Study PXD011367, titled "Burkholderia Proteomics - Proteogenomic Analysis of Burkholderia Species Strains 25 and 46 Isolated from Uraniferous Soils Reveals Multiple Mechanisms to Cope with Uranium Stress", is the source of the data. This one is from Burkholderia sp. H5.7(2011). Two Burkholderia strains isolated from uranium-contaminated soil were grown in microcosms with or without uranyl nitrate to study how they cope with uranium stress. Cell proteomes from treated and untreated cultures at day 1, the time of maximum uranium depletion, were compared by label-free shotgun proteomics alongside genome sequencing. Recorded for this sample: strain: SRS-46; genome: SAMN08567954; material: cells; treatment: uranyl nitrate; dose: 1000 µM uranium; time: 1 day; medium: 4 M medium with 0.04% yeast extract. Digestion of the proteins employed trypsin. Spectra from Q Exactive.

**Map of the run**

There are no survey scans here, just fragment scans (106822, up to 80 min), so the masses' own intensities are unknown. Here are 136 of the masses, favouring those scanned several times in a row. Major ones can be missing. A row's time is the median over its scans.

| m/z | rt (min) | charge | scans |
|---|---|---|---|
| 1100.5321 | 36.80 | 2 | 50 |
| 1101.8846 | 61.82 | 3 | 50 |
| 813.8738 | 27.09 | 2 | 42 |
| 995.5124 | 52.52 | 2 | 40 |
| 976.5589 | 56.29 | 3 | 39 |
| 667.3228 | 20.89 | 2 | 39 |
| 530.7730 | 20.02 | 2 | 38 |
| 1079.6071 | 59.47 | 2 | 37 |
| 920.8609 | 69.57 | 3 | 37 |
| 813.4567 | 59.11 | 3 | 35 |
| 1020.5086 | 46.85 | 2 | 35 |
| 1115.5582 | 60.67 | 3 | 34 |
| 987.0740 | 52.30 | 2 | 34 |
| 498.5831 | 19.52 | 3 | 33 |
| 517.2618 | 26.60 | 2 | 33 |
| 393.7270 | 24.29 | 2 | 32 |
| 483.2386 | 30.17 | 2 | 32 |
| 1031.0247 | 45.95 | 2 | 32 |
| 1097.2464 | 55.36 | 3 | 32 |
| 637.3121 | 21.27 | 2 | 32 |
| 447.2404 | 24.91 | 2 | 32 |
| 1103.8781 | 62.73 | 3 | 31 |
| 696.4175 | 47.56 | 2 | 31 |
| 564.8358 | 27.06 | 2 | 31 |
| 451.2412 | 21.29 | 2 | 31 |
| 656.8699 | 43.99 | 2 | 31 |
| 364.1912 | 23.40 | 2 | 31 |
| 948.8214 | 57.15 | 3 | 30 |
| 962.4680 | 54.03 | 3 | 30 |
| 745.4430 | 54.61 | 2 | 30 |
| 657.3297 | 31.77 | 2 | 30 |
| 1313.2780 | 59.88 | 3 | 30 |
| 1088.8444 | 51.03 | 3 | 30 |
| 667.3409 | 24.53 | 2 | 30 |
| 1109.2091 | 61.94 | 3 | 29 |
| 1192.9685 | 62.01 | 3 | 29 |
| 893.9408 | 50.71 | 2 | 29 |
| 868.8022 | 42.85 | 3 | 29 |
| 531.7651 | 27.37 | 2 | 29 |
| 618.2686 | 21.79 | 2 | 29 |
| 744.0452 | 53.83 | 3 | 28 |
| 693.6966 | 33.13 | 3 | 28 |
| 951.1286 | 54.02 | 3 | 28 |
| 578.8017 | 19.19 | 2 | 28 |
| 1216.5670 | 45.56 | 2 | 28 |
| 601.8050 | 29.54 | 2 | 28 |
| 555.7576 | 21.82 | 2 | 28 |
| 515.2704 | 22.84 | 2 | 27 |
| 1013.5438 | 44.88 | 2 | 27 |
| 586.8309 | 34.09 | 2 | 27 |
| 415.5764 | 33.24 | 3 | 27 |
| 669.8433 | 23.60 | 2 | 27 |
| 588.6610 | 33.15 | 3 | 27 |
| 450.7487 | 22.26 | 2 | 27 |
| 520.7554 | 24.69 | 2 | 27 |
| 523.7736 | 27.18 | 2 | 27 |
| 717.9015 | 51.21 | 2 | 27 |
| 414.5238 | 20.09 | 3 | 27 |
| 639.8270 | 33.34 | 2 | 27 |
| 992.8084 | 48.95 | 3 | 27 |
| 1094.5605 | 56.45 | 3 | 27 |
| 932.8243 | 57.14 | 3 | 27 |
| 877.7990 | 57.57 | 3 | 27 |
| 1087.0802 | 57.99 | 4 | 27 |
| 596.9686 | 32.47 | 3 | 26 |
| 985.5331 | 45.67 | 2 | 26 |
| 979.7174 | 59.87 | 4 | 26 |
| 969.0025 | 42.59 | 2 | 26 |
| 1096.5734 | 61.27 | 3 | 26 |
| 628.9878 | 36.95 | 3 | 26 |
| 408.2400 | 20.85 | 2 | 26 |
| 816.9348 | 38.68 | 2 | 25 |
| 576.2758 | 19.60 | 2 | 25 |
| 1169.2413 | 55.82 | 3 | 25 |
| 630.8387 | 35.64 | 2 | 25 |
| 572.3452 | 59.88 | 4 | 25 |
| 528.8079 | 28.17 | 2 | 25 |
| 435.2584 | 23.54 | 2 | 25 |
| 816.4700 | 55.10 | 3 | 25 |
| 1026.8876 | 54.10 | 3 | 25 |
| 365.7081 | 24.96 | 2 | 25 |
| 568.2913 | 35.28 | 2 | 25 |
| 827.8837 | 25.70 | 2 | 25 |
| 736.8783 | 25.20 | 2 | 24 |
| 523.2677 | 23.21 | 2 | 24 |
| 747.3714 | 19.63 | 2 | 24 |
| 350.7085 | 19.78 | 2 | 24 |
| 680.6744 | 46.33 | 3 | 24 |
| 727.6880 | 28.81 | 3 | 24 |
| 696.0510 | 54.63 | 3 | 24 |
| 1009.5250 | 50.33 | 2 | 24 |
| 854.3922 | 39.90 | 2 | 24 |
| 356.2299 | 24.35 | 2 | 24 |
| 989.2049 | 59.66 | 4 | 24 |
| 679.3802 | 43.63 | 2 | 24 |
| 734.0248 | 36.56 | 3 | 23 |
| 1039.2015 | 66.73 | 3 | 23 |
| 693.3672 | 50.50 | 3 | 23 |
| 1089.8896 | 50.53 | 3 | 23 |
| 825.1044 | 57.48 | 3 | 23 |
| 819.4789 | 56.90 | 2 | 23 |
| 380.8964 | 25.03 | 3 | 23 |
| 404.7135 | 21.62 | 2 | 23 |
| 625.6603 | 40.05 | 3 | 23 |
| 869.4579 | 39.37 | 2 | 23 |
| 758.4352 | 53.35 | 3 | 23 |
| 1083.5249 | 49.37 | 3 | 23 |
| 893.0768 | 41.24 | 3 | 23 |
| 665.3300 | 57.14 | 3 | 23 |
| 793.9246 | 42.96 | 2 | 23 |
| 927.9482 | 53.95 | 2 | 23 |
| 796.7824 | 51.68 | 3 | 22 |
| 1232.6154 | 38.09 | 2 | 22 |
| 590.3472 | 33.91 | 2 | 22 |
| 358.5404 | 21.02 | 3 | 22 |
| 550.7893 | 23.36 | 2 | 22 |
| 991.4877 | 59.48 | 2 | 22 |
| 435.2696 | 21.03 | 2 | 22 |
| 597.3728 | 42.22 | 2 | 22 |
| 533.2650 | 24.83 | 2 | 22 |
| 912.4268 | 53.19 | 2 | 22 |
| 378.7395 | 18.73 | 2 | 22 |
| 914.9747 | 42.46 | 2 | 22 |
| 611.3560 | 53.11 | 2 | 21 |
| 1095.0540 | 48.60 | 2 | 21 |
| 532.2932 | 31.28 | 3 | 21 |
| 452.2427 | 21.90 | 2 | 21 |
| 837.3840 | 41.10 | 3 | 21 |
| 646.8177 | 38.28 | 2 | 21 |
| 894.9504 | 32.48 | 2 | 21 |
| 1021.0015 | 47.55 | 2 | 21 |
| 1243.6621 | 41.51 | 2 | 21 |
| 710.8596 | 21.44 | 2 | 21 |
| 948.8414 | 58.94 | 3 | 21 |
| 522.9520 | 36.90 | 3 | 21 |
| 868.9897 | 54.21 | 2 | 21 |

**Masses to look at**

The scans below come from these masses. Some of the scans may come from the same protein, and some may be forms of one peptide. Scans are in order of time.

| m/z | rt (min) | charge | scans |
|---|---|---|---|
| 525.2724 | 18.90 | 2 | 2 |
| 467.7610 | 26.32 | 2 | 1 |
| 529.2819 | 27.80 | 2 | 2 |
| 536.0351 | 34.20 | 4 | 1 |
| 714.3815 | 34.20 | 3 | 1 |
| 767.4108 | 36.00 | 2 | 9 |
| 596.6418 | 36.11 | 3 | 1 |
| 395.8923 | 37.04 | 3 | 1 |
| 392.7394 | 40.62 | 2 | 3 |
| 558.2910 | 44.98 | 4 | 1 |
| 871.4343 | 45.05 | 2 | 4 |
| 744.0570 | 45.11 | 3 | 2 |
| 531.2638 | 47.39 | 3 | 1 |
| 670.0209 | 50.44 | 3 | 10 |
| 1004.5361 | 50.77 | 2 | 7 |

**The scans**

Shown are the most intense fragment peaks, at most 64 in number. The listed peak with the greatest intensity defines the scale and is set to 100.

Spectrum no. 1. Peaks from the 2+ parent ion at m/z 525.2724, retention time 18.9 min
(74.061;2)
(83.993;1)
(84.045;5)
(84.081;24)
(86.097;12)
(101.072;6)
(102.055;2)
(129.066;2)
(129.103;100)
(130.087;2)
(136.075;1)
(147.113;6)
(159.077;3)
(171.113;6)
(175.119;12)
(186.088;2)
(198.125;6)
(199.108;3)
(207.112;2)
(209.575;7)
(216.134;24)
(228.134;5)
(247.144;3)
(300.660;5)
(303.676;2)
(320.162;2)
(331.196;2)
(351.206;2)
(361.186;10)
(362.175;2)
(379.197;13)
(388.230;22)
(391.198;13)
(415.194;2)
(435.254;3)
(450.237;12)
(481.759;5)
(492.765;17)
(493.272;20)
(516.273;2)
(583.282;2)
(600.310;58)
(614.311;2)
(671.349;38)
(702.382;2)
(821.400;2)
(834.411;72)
Best match: SKYAPDAAAR 99%
Protein: Outer membrane protein assembly factor BamD (yfiO, A0AA89CDT0, Burkholderia cepacia)
Ion assignments: {"175.119": "y1", "388.230": "y4", "600.310": "y6", "300.660": "y6^2", "671.349": "y7", "834.411": "y8", "481.759": "y9^2", "216.134": "b2", "379.197": "b3", "450.237": "b4", "583.282": "y6-NH3", "198.125": "b2-H2O", "199.108": "b2-NH3", "361.186": "b3-H2O", "362.175": "b3-NH3", "351.206": "a3", "516.273": "prec-H2O^2", "84.081": "immonium K-NH3", "136.075": "immonium Y"}

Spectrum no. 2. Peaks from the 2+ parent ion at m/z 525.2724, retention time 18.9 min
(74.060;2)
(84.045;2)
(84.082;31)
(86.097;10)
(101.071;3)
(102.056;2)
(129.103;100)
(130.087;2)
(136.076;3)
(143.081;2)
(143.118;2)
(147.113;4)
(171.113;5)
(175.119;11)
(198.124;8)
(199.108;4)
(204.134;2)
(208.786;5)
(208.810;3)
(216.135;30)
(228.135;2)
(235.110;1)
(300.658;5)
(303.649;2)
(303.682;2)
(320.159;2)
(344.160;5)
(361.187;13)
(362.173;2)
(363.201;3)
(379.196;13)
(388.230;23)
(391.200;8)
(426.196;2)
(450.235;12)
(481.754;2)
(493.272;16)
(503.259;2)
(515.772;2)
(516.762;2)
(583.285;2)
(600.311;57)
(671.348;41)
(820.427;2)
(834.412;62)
Same precursor as scan 1 and at about the same time. Shared peaks include that scan's b4, y1, y4, y6, y6^2, y7, y8 and y9^2.
Best match: SKYAPDAAAR 99%
Protein: Outer membrane protein assembly factor BamD (yfiO, A0AA89CDT0, Burkholderia cepacia)
Ion assignments: {"175.119": "y1", "388.230": "y4", "503.259": "y5", "600.311": "y6", "300.658": "y6^2", "671.348": "y7", "834.412": "y8", "481.754": "y9^2", "216.135": "b2", "379.196": "b3", "450.235": "b4", "583.285": "y6-NH3", "198.124": "b2-H2O", "199.108": "b2-NH3", "361.187": "b3-H2O", "362.173": "b3-NH3", "516.762": "prec-NH3^2", "143.081": "int AA", "363.201": "int KYA", "426.196": "int PDAAA", "84.082": "immonium K-NH3", "136.076": "immonium Y"}

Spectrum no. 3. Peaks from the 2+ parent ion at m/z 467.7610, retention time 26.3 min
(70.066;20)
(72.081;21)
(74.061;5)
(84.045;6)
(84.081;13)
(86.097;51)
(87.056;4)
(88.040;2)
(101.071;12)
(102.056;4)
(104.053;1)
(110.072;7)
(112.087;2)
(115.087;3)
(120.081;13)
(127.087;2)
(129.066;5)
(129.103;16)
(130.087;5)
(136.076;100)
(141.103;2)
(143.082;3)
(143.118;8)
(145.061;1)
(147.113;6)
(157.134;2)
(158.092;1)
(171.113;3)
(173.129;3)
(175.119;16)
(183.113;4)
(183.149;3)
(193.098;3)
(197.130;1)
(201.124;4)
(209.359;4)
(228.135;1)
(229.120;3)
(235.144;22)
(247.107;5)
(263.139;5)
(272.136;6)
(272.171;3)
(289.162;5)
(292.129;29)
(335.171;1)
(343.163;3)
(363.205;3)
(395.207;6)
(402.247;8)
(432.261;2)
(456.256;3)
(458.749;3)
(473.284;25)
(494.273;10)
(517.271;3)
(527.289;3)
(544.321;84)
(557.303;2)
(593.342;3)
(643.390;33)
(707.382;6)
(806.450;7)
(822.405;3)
Best match: GAYVAAINR 99%
Protein: Outer membrane protein assembly factor BamD (yfiO, A0AA89CDT0, Burkholderia cepacia)
Ion assignments: {"175.119": "y1", "289.162": "y2", "402.247": "y3", "473.284": "y4", "544.321": "y5", "643.390": "y6", "806.450": "y7", "129.066": "b2", "292.129": "b3", "158.092": "y1-NH3", "272.136": "y2-NH3", "456.256": "y4-NH3", "527.289": "y5-NH3", "101.071": "a2", "458.749": "prec-H2O^2", "115.087": "int AA-CO", "143.082": "int AA", "143.118": "int VA-CO", "171.113": "int VA", "228.135": "int IN", "235.144": "int YV-CO", "263.139": "int YV", "72.081": "immonium V", "86.097": "immonium L/I", "87.056": "immonium N", "112.087": "immonium R-NH3", "136.076": "immonium Y"}

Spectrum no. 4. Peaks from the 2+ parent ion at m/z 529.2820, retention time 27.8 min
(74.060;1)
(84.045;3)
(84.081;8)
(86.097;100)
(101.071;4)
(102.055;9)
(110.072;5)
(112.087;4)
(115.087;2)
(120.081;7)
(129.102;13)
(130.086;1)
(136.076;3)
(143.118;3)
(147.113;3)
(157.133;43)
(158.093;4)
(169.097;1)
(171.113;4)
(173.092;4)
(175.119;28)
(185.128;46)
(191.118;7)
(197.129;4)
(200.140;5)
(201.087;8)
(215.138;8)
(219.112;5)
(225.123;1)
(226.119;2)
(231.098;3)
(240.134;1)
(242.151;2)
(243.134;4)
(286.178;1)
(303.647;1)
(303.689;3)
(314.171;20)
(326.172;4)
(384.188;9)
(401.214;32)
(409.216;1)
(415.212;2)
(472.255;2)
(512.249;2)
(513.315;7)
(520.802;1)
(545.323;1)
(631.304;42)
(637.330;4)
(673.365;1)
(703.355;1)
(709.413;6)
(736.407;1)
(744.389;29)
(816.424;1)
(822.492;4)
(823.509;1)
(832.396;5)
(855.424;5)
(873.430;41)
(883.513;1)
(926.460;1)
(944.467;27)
Best match: IAELTEPER 99%
Protein: a variant or close relative of Phosphoenolpyruvate carboxykinase [GTP] (pckG, A0A0J5Z8H6, Burkholderia cepacia)
Ion assignments: {"175.119": "y1", "401.214": "y3", "631.304": "y5", "744.389": "y6", "873.430": "y7", "944.467": "y8", "185.128": "b2", "314.171": "b3", "158.093": "y1-NH3", "384.188": "y3-NH3", "512.249": "y4-H2O", "855.424": "y7-H2O", "926.460": "y8-H2O", "157.133": "a2", "286.178": "a3", "173.092": "int AE-CO", "197.129": "int LT-H2O", "201.087": "int AE", "215.138": "int LT", "225.123": "int EL-H2O", "231.098": "int TE", "243.134": "int EL", "74.060": "immonium T", "84.045": "immonium E-H2O", "86.097": "immonium L/I", "102.055": "immonium E", "112.087": "immonium R-NH3"}

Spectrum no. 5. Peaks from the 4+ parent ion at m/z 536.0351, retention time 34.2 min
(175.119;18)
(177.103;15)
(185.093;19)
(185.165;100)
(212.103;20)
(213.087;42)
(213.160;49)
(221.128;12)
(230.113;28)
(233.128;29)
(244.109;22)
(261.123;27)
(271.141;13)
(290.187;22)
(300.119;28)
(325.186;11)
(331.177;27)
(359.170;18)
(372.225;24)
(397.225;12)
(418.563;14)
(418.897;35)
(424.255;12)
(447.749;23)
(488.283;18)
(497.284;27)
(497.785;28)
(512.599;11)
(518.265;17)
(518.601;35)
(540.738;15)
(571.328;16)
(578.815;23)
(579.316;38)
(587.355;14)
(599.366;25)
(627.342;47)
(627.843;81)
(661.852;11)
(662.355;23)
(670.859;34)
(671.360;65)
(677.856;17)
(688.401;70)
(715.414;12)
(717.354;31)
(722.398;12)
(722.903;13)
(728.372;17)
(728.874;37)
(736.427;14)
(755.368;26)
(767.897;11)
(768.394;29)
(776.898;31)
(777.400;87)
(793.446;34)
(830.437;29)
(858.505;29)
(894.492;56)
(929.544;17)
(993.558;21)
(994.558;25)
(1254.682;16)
Best match: VLAGTFPDSPYVTGHARPGAK 99%
Protein: Outer membrane protein assembly factor BamD (yfiO, A0AA89CDT0, Burkholderia cepacia)
Ion assignments: {"372.225": "y4", "599.366": "y6", "736.427": "y7", "793.446": "y8", "397.225": "y8^2", "894.492": "y9", "447.749": "y9^2", "993.558": "y10", "497.284": "y10^2", "578.815": "y11^2", "627.342": "y12^2", "418.563": "y12^3", "670.859": "y13^2", "728.372": "y14^2", "776.898": "y15^2", "518.265": "y15^3", "213.160": "b2", "488.283": "y10-H2O^2", "661.852": "y13-H2O^2", "767.897": "y15-H2O^2", "424.255": "b5-H2O", "571.328": "b6-H2O", "185.165": "a2", "212.103": "int AGT-H2O", "230.113": "int AGT", "300.119": "int PDS", "497.785": "y10^2 13C", "994.558": "y10 13C"}
Probably co-isolated: AAAGITEGLIR, charge 2, m/z 536.31; its peaks: y1 175.119, b4 271.141, y5 587.355, y6 688.401, y8 858.505, y9 929.544

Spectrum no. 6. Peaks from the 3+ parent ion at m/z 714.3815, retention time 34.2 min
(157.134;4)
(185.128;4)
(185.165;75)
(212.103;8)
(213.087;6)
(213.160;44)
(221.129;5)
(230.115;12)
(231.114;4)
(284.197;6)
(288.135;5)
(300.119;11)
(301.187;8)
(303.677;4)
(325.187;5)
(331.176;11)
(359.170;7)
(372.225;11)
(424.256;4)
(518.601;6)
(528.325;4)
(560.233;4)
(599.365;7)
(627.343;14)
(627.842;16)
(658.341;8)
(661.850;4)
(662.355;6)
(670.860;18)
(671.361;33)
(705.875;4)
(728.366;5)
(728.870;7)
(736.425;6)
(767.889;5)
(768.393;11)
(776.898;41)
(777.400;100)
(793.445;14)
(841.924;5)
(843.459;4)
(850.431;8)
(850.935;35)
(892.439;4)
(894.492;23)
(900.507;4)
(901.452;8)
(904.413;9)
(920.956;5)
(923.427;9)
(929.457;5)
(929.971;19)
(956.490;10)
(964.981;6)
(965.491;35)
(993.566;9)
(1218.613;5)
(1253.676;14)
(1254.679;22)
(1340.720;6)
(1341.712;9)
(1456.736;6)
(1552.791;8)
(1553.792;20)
Same neutral mass as scan 5, in a different charge state and at about the same time. Recurring here: scan 5's y7, y8, y9, y10, y12^2, y13^2, y14^2 and y15^2.
Best match: VLAGTFPDSPYVTGHARPGAK 99%
Protein: Outer membrane protein assembly factor BamD (yfiO, A0AA89CDT0, Burkholderia cepacia)
Ion assignments: {"372.225": "y4", "528.325": "y5", "599.365": "y6", "736.425": "y7", "793.445": "y8", "894.492": "y9", "993.566": "y10", "1253.676": "y12", "627.343": "y12^2", "1340.720": "y13", "670.860": "y13^2", "728.366": "y14^2", "1552.791": "y15", "776.898": "y15^2", "850.431": "y16^2", "929.457": "y18^2", "964.981": "y19^2", "213.160": "b2", "284.197": "b3", "661.850": "y13-H2O^2", "767.889": "y15-H2O^2", "768.393": "y15-NH3^2", "841.924": "y16-NH3^2", "892.439": "y17-NH3^2", "920.956": "y18-NH3^2", "424.256": "b5-H2O", "185.165": "a2", "157.134": "int LA-CO", "185.128": "int LA", "212.103": "int AGT-H2O", "213.087": "int PD", "230.115": "int AGT", "300.119": "int PDS", "560.233": "int PDSPY", "627.842": "y12^2 13C", "662.355": "y13-H2O^2 13C", "728.870": "y14^2 13C", "1341.712": "y13 13C"}

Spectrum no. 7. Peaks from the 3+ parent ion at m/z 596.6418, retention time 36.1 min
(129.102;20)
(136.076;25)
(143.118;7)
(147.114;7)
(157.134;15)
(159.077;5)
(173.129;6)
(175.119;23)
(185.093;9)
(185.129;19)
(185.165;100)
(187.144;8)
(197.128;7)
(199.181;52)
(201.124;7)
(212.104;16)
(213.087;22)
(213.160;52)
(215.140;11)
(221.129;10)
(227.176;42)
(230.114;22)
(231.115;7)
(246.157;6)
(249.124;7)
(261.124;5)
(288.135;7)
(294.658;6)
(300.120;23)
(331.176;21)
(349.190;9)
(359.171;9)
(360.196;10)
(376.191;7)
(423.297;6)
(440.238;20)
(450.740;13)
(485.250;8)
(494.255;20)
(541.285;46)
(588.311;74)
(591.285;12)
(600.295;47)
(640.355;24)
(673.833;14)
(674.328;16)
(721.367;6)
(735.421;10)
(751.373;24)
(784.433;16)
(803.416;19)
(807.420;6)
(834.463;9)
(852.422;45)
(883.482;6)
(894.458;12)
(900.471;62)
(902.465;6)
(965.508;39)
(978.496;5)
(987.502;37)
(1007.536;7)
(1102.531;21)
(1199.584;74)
Compared with scan 5, this peptide measures about 353.21 Da lighter. Shared peaks include that scan's b2. Moved by the same mass, divided by the ion's charge: scan 5's y6 to 246.157 (y2 here), y8 to 440.238 (y4 here), y9 to 541.285 (y5 here), y10 to 640.355 (y6 here), y12^2 to 450.740 (y8^2 here).
Best match: VLAGTFPDSPYVTGHAR 99%
Protein: Outer membrane protein assembly factor BamD (yfiO, A0AA89CDT0, Burkholderia cepacia)
Ion assignments: {"175.119": "y1", "246.157": "y2", "440.238": "y4", "541.285": "y5", "640.355": "y6", "803.416": "y7", "900.471": "y8", "450.740": "y8^2", "987.502": "y9", "494.255": "y9^2", "1102.531": "y10", "1199.584": "y11", "600.295": "y11^2", "673.833": "y12^2", "213.160": "b2", "485.250": "y9-H2O^2", "591.285": "y11-H2O^2", "185.165": "a2", "894.458": "prec^2", "157.134": "int LA-CO", "159.077": "int GT", "173.129": "int VT-CO", "185.093": "int SP", "185.129": "int LA", "201.124": "int VT", "212.104": "int AGT-H2O", "213.087": "int PD", "221.129": "int TF-CO", "230.114": "int AGT", "231.115": "int TF-H2O", "249.124": "int TF", "261.124": "int PY", "300.120": "int PDS", "136.076": "immonium Y"}

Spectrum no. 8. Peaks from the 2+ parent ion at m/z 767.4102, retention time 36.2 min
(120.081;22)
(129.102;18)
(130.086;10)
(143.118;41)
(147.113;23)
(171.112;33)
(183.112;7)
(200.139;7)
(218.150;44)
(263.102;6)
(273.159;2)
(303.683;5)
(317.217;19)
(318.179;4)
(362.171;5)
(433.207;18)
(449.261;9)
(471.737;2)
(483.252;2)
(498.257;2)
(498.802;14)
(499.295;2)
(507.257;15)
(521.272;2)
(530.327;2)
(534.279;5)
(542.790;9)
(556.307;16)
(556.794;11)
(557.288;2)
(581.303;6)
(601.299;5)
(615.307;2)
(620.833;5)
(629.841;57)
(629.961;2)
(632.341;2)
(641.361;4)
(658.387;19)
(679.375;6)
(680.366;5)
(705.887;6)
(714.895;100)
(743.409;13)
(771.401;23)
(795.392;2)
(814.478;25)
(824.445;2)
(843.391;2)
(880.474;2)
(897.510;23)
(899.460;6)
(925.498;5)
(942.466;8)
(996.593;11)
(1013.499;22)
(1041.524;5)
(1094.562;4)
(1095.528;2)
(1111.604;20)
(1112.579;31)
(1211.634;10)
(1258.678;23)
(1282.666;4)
Best match: unassigned

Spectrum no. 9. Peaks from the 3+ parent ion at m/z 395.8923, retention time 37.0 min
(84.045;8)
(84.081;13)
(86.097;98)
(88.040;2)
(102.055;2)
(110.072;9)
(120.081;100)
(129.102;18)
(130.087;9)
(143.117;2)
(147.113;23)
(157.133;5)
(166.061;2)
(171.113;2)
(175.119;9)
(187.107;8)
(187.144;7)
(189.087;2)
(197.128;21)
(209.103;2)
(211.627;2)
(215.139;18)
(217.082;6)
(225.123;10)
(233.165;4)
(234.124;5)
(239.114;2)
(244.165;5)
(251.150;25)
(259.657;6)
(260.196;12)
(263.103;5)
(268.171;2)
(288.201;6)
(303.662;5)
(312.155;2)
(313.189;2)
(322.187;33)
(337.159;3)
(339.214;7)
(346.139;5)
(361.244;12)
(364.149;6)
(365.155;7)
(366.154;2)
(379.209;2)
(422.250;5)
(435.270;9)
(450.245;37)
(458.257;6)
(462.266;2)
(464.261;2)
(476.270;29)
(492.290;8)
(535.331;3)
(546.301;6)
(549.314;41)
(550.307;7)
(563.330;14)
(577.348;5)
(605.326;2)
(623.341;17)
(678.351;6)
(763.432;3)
Best match: unassigned

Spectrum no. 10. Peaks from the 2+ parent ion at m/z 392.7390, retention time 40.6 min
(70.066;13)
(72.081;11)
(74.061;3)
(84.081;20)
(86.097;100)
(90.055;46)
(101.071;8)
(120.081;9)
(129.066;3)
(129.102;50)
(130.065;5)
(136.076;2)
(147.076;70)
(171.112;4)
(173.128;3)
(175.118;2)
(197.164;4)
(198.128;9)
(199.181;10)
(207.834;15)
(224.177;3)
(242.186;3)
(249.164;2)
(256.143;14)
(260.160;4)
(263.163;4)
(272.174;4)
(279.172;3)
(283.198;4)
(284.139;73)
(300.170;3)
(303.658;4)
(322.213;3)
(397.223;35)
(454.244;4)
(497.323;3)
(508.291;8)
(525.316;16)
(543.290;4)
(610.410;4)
Best match: KLPWIGA 99%
Protein: Rhodanese domain-containing protein (NCTC10661_06030, A0AAE8T693, Burkholderia cepacia)
Ion assignments: {"90.055": "y1", "147.076": "y2", "260.160": "y3", "543.290": "y5", "242.186": "b2", "525.316": "b4", "263.163": "b4^2", "129.066": "y2-H2O", "224.177": "b2-H2O", "322.213": "b3-NH3", "508.291": "b4-NH3", "497.323": "a4", "171.112": "int IG", "256.143": "int PW-CO", "272.174": "int WI-CO", "284.139": "int PW", "300.170": "int WI", "397.223": "int LPW", "454.244": "int PWIG", "70.066": "immonium P", "84.081": "immonium K-NH3", "86.097": "immonium L/I"}

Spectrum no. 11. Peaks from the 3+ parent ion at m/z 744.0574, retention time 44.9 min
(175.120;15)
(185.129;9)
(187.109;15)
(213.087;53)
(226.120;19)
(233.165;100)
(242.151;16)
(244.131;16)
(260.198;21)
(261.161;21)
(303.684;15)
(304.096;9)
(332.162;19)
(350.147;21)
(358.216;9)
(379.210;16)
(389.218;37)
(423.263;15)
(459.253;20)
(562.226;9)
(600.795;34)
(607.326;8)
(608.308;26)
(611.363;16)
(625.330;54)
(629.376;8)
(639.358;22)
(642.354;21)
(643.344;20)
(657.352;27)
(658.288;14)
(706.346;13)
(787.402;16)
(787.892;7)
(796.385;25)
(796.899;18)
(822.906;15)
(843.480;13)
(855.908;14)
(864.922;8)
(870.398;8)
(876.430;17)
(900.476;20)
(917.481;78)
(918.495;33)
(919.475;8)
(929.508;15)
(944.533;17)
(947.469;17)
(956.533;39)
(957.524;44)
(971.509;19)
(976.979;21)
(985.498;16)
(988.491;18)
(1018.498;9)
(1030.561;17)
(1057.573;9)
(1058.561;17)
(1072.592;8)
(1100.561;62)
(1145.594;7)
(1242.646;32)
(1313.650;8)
Best match: FIQLHPDHPDIPYAYYLK 90%
Protein: Outer membrane protein assembly factor BamD (yfiO, A0AA89CDT0, Burkholderia cepacia)
Ion assignments: {"260.198": "y2", "423.263": "y3", "657.352": "y5", "917.481": "y7", "1030.561": "y8", "1145.594": "y9", "1242.646": "y10", "796.385": "y13^2", "864.922": "y14^2", "985.498": "y16^2", "261.161": "b2", "389.218": "b3", "639.358": "b5", "988.491": "b8", "600.795": "b10^2", "1313.650": "b11", "787.402": "b13^2", "822.906": "b14^2", "787.892": "y13-NH3^2", "855.908": "y14-H2O^2", "976.979": "b16-H2O^2", "233.165": "a2", "611.363": "a5", "213.087": "int PD", "242.151": "int IQ", "332.162": "int PYA", "350.147": "int HPD", "379.210": "int QLH", "562.226": "int PDHPD", "658.288": "int PYAYY"}

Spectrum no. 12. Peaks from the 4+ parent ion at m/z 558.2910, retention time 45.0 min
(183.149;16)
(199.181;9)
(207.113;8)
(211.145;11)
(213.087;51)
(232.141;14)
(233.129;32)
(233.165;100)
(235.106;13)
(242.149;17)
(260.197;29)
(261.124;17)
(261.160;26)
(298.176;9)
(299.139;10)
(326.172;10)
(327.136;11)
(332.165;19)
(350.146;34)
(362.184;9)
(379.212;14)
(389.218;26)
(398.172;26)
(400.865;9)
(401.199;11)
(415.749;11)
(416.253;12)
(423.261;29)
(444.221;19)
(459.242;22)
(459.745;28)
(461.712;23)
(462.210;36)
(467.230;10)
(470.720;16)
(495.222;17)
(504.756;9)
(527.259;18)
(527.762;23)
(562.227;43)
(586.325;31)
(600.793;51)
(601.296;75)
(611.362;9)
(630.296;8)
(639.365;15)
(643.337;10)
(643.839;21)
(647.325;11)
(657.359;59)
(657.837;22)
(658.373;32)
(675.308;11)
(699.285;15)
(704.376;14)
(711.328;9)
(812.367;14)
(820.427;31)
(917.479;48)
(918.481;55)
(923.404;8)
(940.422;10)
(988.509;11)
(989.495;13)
The same neutral mass as scan 11, at another charge and at about the same time. Recurring here: scan 11's b3, b5, b8, b10^2, y2, y3, y5 and y7.
Best match: FIQLHPDHPDIPYAYYLK 99%
Protein: Outer membrane protein assembly factor BamD (yfiO, A0AA89CDT0, Burkholderia cepacia)
Ion assignments: {"260.197": "y2", "423.261": "y3", "586.325": "y4", "657.359": "y5", "820.427": "y6", "917.479": "y7", "459.242": "y7^2", "261.160": "b2", "389.218": "b3", "639.365": "b5", "988.509": "b8", "600.793": "b10^2", "400.865": "b10^3", "233.165": "a2", "326.172": "int PDI", "350.146": "int HPD", "379.212": "int QLH", "398.172": "int YAY", "495.222": "int PYAY", "562.227": "int PDHPD", "675.308": "int PDHPDI", "401.199": "b10^3 13C", "601.296": "b10^2 13C", "918.481": "y7 13C"}

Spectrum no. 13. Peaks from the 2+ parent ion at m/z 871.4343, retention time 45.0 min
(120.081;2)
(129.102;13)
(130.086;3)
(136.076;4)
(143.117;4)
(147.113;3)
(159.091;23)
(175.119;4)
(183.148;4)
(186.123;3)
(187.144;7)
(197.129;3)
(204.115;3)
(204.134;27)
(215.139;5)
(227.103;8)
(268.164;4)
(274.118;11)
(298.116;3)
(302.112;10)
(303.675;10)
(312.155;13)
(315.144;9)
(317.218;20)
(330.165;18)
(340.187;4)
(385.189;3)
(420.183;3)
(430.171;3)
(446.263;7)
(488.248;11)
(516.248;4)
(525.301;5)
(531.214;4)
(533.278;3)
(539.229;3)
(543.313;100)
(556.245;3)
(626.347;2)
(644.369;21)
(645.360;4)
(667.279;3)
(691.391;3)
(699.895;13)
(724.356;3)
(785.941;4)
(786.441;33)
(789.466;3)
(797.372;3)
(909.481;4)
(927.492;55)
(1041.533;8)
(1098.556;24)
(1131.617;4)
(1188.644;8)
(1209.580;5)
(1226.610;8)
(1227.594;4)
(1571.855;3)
Best match: LTDWQGNPWTPEIGK 99%
Protein: Phosphoenolpyruvate carboxykinase [GTP] (pckG, A0A0J5Z8H6, Burkholderia cepacia)
Ion assignments: {"147.113": "y1", "204.134": "y2", "317.218": "y3", "446.263": "y4", "543.313": "y5", "927.492": "y8", "1041.533": "y9", "1098.556": "y10", "1226.610": "y11", "215.139": "b2", "330.165": "b3", "516.248": "b4", "129.102": "y1-H2O", "130.086": "y1-NH3", "186.123": "y2-H2O", "525.301": "y5-H2O", "626.347": "y6-H2O", "909.481": "y8-H2O", "1209.580": "y11-NH3", "197.129": "b2-H2O", "312.155": "b3-H2O", "187.144": "a2", "488.248": "a4", "227.103": "int PE", "274.118": "int DW-CO", "302.112": "int DW", "315.144": "int WQ", "340.187": "int PEI", "385.189": "int PWT", "430.171": "int DWQ", "159.091": "immonium W"}

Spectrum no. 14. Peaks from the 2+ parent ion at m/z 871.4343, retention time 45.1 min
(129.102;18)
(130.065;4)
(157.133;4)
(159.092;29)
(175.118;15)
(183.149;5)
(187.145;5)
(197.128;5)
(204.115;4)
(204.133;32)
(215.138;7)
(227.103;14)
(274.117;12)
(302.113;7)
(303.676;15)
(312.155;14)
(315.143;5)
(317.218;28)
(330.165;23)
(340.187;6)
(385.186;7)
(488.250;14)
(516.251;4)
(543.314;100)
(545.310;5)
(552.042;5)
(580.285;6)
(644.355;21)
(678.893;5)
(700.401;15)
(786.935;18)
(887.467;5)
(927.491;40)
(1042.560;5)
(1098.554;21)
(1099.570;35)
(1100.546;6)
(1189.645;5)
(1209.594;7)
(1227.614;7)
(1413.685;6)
Same precursor as scan 13 and at about the same time. Recurring here: that scan's b2, b3, b4, y2, y3, y5, y8 and y10.
Best match: LTDWQGNPWTPEIGK 99%
Protein: Phosphoenolpyruvate carboxykinase [GTP] (pckG, A0A0J5Z8H6, Burkholderia cepacia)
Ion assignments: {"204.133": "y2", "317.218": "y3", "543.314": "y5", "644.355": "y6", "927.491": "y8", "1098.554": "y10", "215.138": "b2", "330.165": "b3", "516.251": "b4", "129.102": "y1-H2O", "1209.594": "y11-NH3", "197.128": "b2-H2O", "312.155": "b3-H2O", "187.145": "a2", "488.250": "a4", "227.103": "int PE", "274.117": "int DW-CO", "302.113": "int DW", "315.143": "int WQ", "340.187": "int PEI", "385.186": "int PWT", "159.092": "immonium W"}

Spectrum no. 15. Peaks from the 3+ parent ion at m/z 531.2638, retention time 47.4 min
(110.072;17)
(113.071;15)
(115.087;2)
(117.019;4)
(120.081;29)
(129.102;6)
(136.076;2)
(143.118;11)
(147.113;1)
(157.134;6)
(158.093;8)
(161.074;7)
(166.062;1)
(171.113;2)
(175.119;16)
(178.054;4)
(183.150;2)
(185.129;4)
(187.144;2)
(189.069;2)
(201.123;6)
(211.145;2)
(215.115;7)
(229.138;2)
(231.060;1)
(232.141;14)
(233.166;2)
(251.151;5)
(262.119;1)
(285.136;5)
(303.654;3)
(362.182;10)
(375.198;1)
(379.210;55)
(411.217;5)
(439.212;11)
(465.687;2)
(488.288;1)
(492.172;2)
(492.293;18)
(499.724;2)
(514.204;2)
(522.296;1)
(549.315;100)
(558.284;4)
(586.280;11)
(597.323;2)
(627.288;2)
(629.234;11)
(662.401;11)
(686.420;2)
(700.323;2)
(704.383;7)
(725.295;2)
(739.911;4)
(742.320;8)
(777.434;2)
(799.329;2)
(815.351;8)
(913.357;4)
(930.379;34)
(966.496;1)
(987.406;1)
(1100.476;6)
Best match: GMIHFNDDLGLFGR 99%
Protein: Outer membrane protein assembly factor BamD (yfiO, A0AA89CDT0, Burkholderia cepacia)
Ion assignments: {"175.119": "y1", "232.141": "y2", "379.210": "y3", "492.293": "y4", "549.315": "y5", "662.401": "y6", "777.434": "y7", "189.069": "b2", "439.212": "b4", "586.280": "b5", "700.323": "b6", "815.351": "b7", "930.379": "b8", "465.687": "b8^2", "1100.476": "b10", "158.093": "y1-NH3", "215.115": "y2-NH3", "362.182": "y3-NH3", "913.357": "b8-NH3", "161.074": "a2", "411.217": "a4", "558.284": "a5", "143.118": "int LG-CO", "171.113": "int LG", "231.060": "int DD", "251.151": "int IH", "262.119": "int FN", "285.136": "int HF", "492.172": "int FNDD", "514.204": "int HFND", "110.072": "immonium H", "120.081": "immonium F"}

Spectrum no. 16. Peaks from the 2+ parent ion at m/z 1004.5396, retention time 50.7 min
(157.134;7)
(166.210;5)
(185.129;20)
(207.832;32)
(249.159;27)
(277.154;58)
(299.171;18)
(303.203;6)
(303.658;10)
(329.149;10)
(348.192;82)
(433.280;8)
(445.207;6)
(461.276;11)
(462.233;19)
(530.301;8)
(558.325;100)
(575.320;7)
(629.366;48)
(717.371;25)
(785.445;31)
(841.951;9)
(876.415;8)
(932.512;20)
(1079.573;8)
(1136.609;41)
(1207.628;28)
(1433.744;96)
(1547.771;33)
Best match: LYAINPEAGFFGVAPGTGVK 90%
Protein: Phosphoenolpyruvate carboxykinase [GTP] (pckG, A0A0J5Z8H6, Burkholderia cepacia)
Ion assignments: {"303.203": "y3", "558.325": "y6", "629.366": "y7", "785.445": "y9", "932.512": "y10", "1079.573": "y11", "1136.609": "y12", "1207.628": "y13", "1433.744": "y15", "717.371": "y15^2", "277.154": "b2", "348.192": "b3", "461.276": "b4", "575.320": "b5", "1547.771": "b15", "249.159": "a2", "433.280": "a4", "157.134": "int AI-CO", "185.129": "int AI", "299.171": "int AIN", "462.233": "int YAIN"}

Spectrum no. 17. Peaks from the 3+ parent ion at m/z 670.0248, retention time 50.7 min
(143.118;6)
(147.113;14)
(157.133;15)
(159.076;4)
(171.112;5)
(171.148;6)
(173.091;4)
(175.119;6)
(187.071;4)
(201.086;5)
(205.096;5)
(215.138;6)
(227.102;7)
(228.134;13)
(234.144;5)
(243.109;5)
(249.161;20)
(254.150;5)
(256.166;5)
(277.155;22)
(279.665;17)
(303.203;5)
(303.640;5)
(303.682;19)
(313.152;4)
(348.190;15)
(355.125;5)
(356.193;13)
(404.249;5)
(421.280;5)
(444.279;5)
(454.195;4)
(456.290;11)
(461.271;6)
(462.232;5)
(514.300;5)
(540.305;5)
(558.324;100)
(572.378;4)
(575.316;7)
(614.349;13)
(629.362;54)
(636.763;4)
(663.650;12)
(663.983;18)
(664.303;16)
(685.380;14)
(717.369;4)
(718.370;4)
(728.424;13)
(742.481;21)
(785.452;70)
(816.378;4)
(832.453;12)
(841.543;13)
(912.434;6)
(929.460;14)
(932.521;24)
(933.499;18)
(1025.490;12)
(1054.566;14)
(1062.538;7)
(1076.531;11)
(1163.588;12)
The same neutral mass as scan 16, in a different charge state and at about the same time. Recurring here: scan 16's b4, b5, y3, y6, y7, y9, y10 and y15^2.
Best match: LYAINPEAGFFGVAPGTGVK 99%
Protein: Phosphoenolpyruvate carboxykinase [GTP] (pckG, A0A0J5Z8H6, Burkholderia cepacia)
Ion assignments: {"147.113": "y1", "303.203": "y3", "404.249": "y4", "558.324": "y6", "279.665": "y6^2", "629.362": "y7", "728.424": "y8", "785.452": "y9", "932.521": "y10", "540.305": "y11^2", "717.369": "y15^2", "277.155": "b2", "348.190": "b3", "461.271": "b4", "575.316": "b5", "929.460": "b9", "1076.531": "b10", "912.434": "b9-NH3", "249.161": "a2", "143.118": "int VA-CO", "159.076": "int GT", "171.112": "int VA", "173.091": "int EA-CO", "201.086": "int EA", "205.096": "int GF", "227.102": "int PE", "228.134": "int IN", "462.232": "int YAIN"}

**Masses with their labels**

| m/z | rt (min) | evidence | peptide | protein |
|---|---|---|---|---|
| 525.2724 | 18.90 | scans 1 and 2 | SKYAPDAAAR | yfiO |
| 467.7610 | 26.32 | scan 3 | GAYVAAINR | yfiO |
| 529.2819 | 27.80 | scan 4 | IAELTEPER | a variant or close relative of pckG |
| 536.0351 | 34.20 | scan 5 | VLAGTFPDSPYVTGHARPGAK | yfiO |
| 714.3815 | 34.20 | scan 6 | VLAGTFPDSPYVTGHARPGAK | yfiO |
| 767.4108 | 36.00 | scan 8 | unknown | - |
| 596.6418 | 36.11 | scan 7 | VLAGTFPDSPYVTGHAR | yfiO |
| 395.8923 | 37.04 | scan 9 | unknown | - |
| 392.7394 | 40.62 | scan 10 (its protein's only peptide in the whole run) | KLPWIGA | Rhodanese domain-containing protein (A0AAE8T693) (rests on one peptide) |
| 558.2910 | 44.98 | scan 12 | FIQLHPDHPDIPYAYYLK | yfiO |
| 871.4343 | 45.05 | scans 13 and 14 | LTDWQGNPWTPEIGK | pckG |
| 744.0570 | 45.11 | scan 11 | FIQLHPDHPDIPYAYYLK | yfiO |
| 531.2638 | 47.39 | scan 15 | GMIHFNDDLGLFGR | yfiO |
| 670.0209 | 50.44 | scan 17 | LYAINPEAGFFGVAPGTGVK | pckG |
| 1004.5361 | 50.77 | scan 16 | LYAINPEAGFFGVAPGTGVK | pckG |

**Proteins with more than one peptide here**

- Scans 1, 2, 3, 5, 6, 7, 11, 12 and 15: 6 peptides of Outer membrane protein assembly factor BamD (yfiO, A0AA89CDT0, Burkholderia cepacia). These scans cover residues 106-137, 168-177, 200-208 and 248-268 of its 274 residues.
- Scans 4, 13, 14, 16 and 17: 3 peptides of Phosphoenolpyruvate carboxykinase [GTP] (pckG, A0A0J5Z8H6, Burkholderia cepacia) or of its close relatives.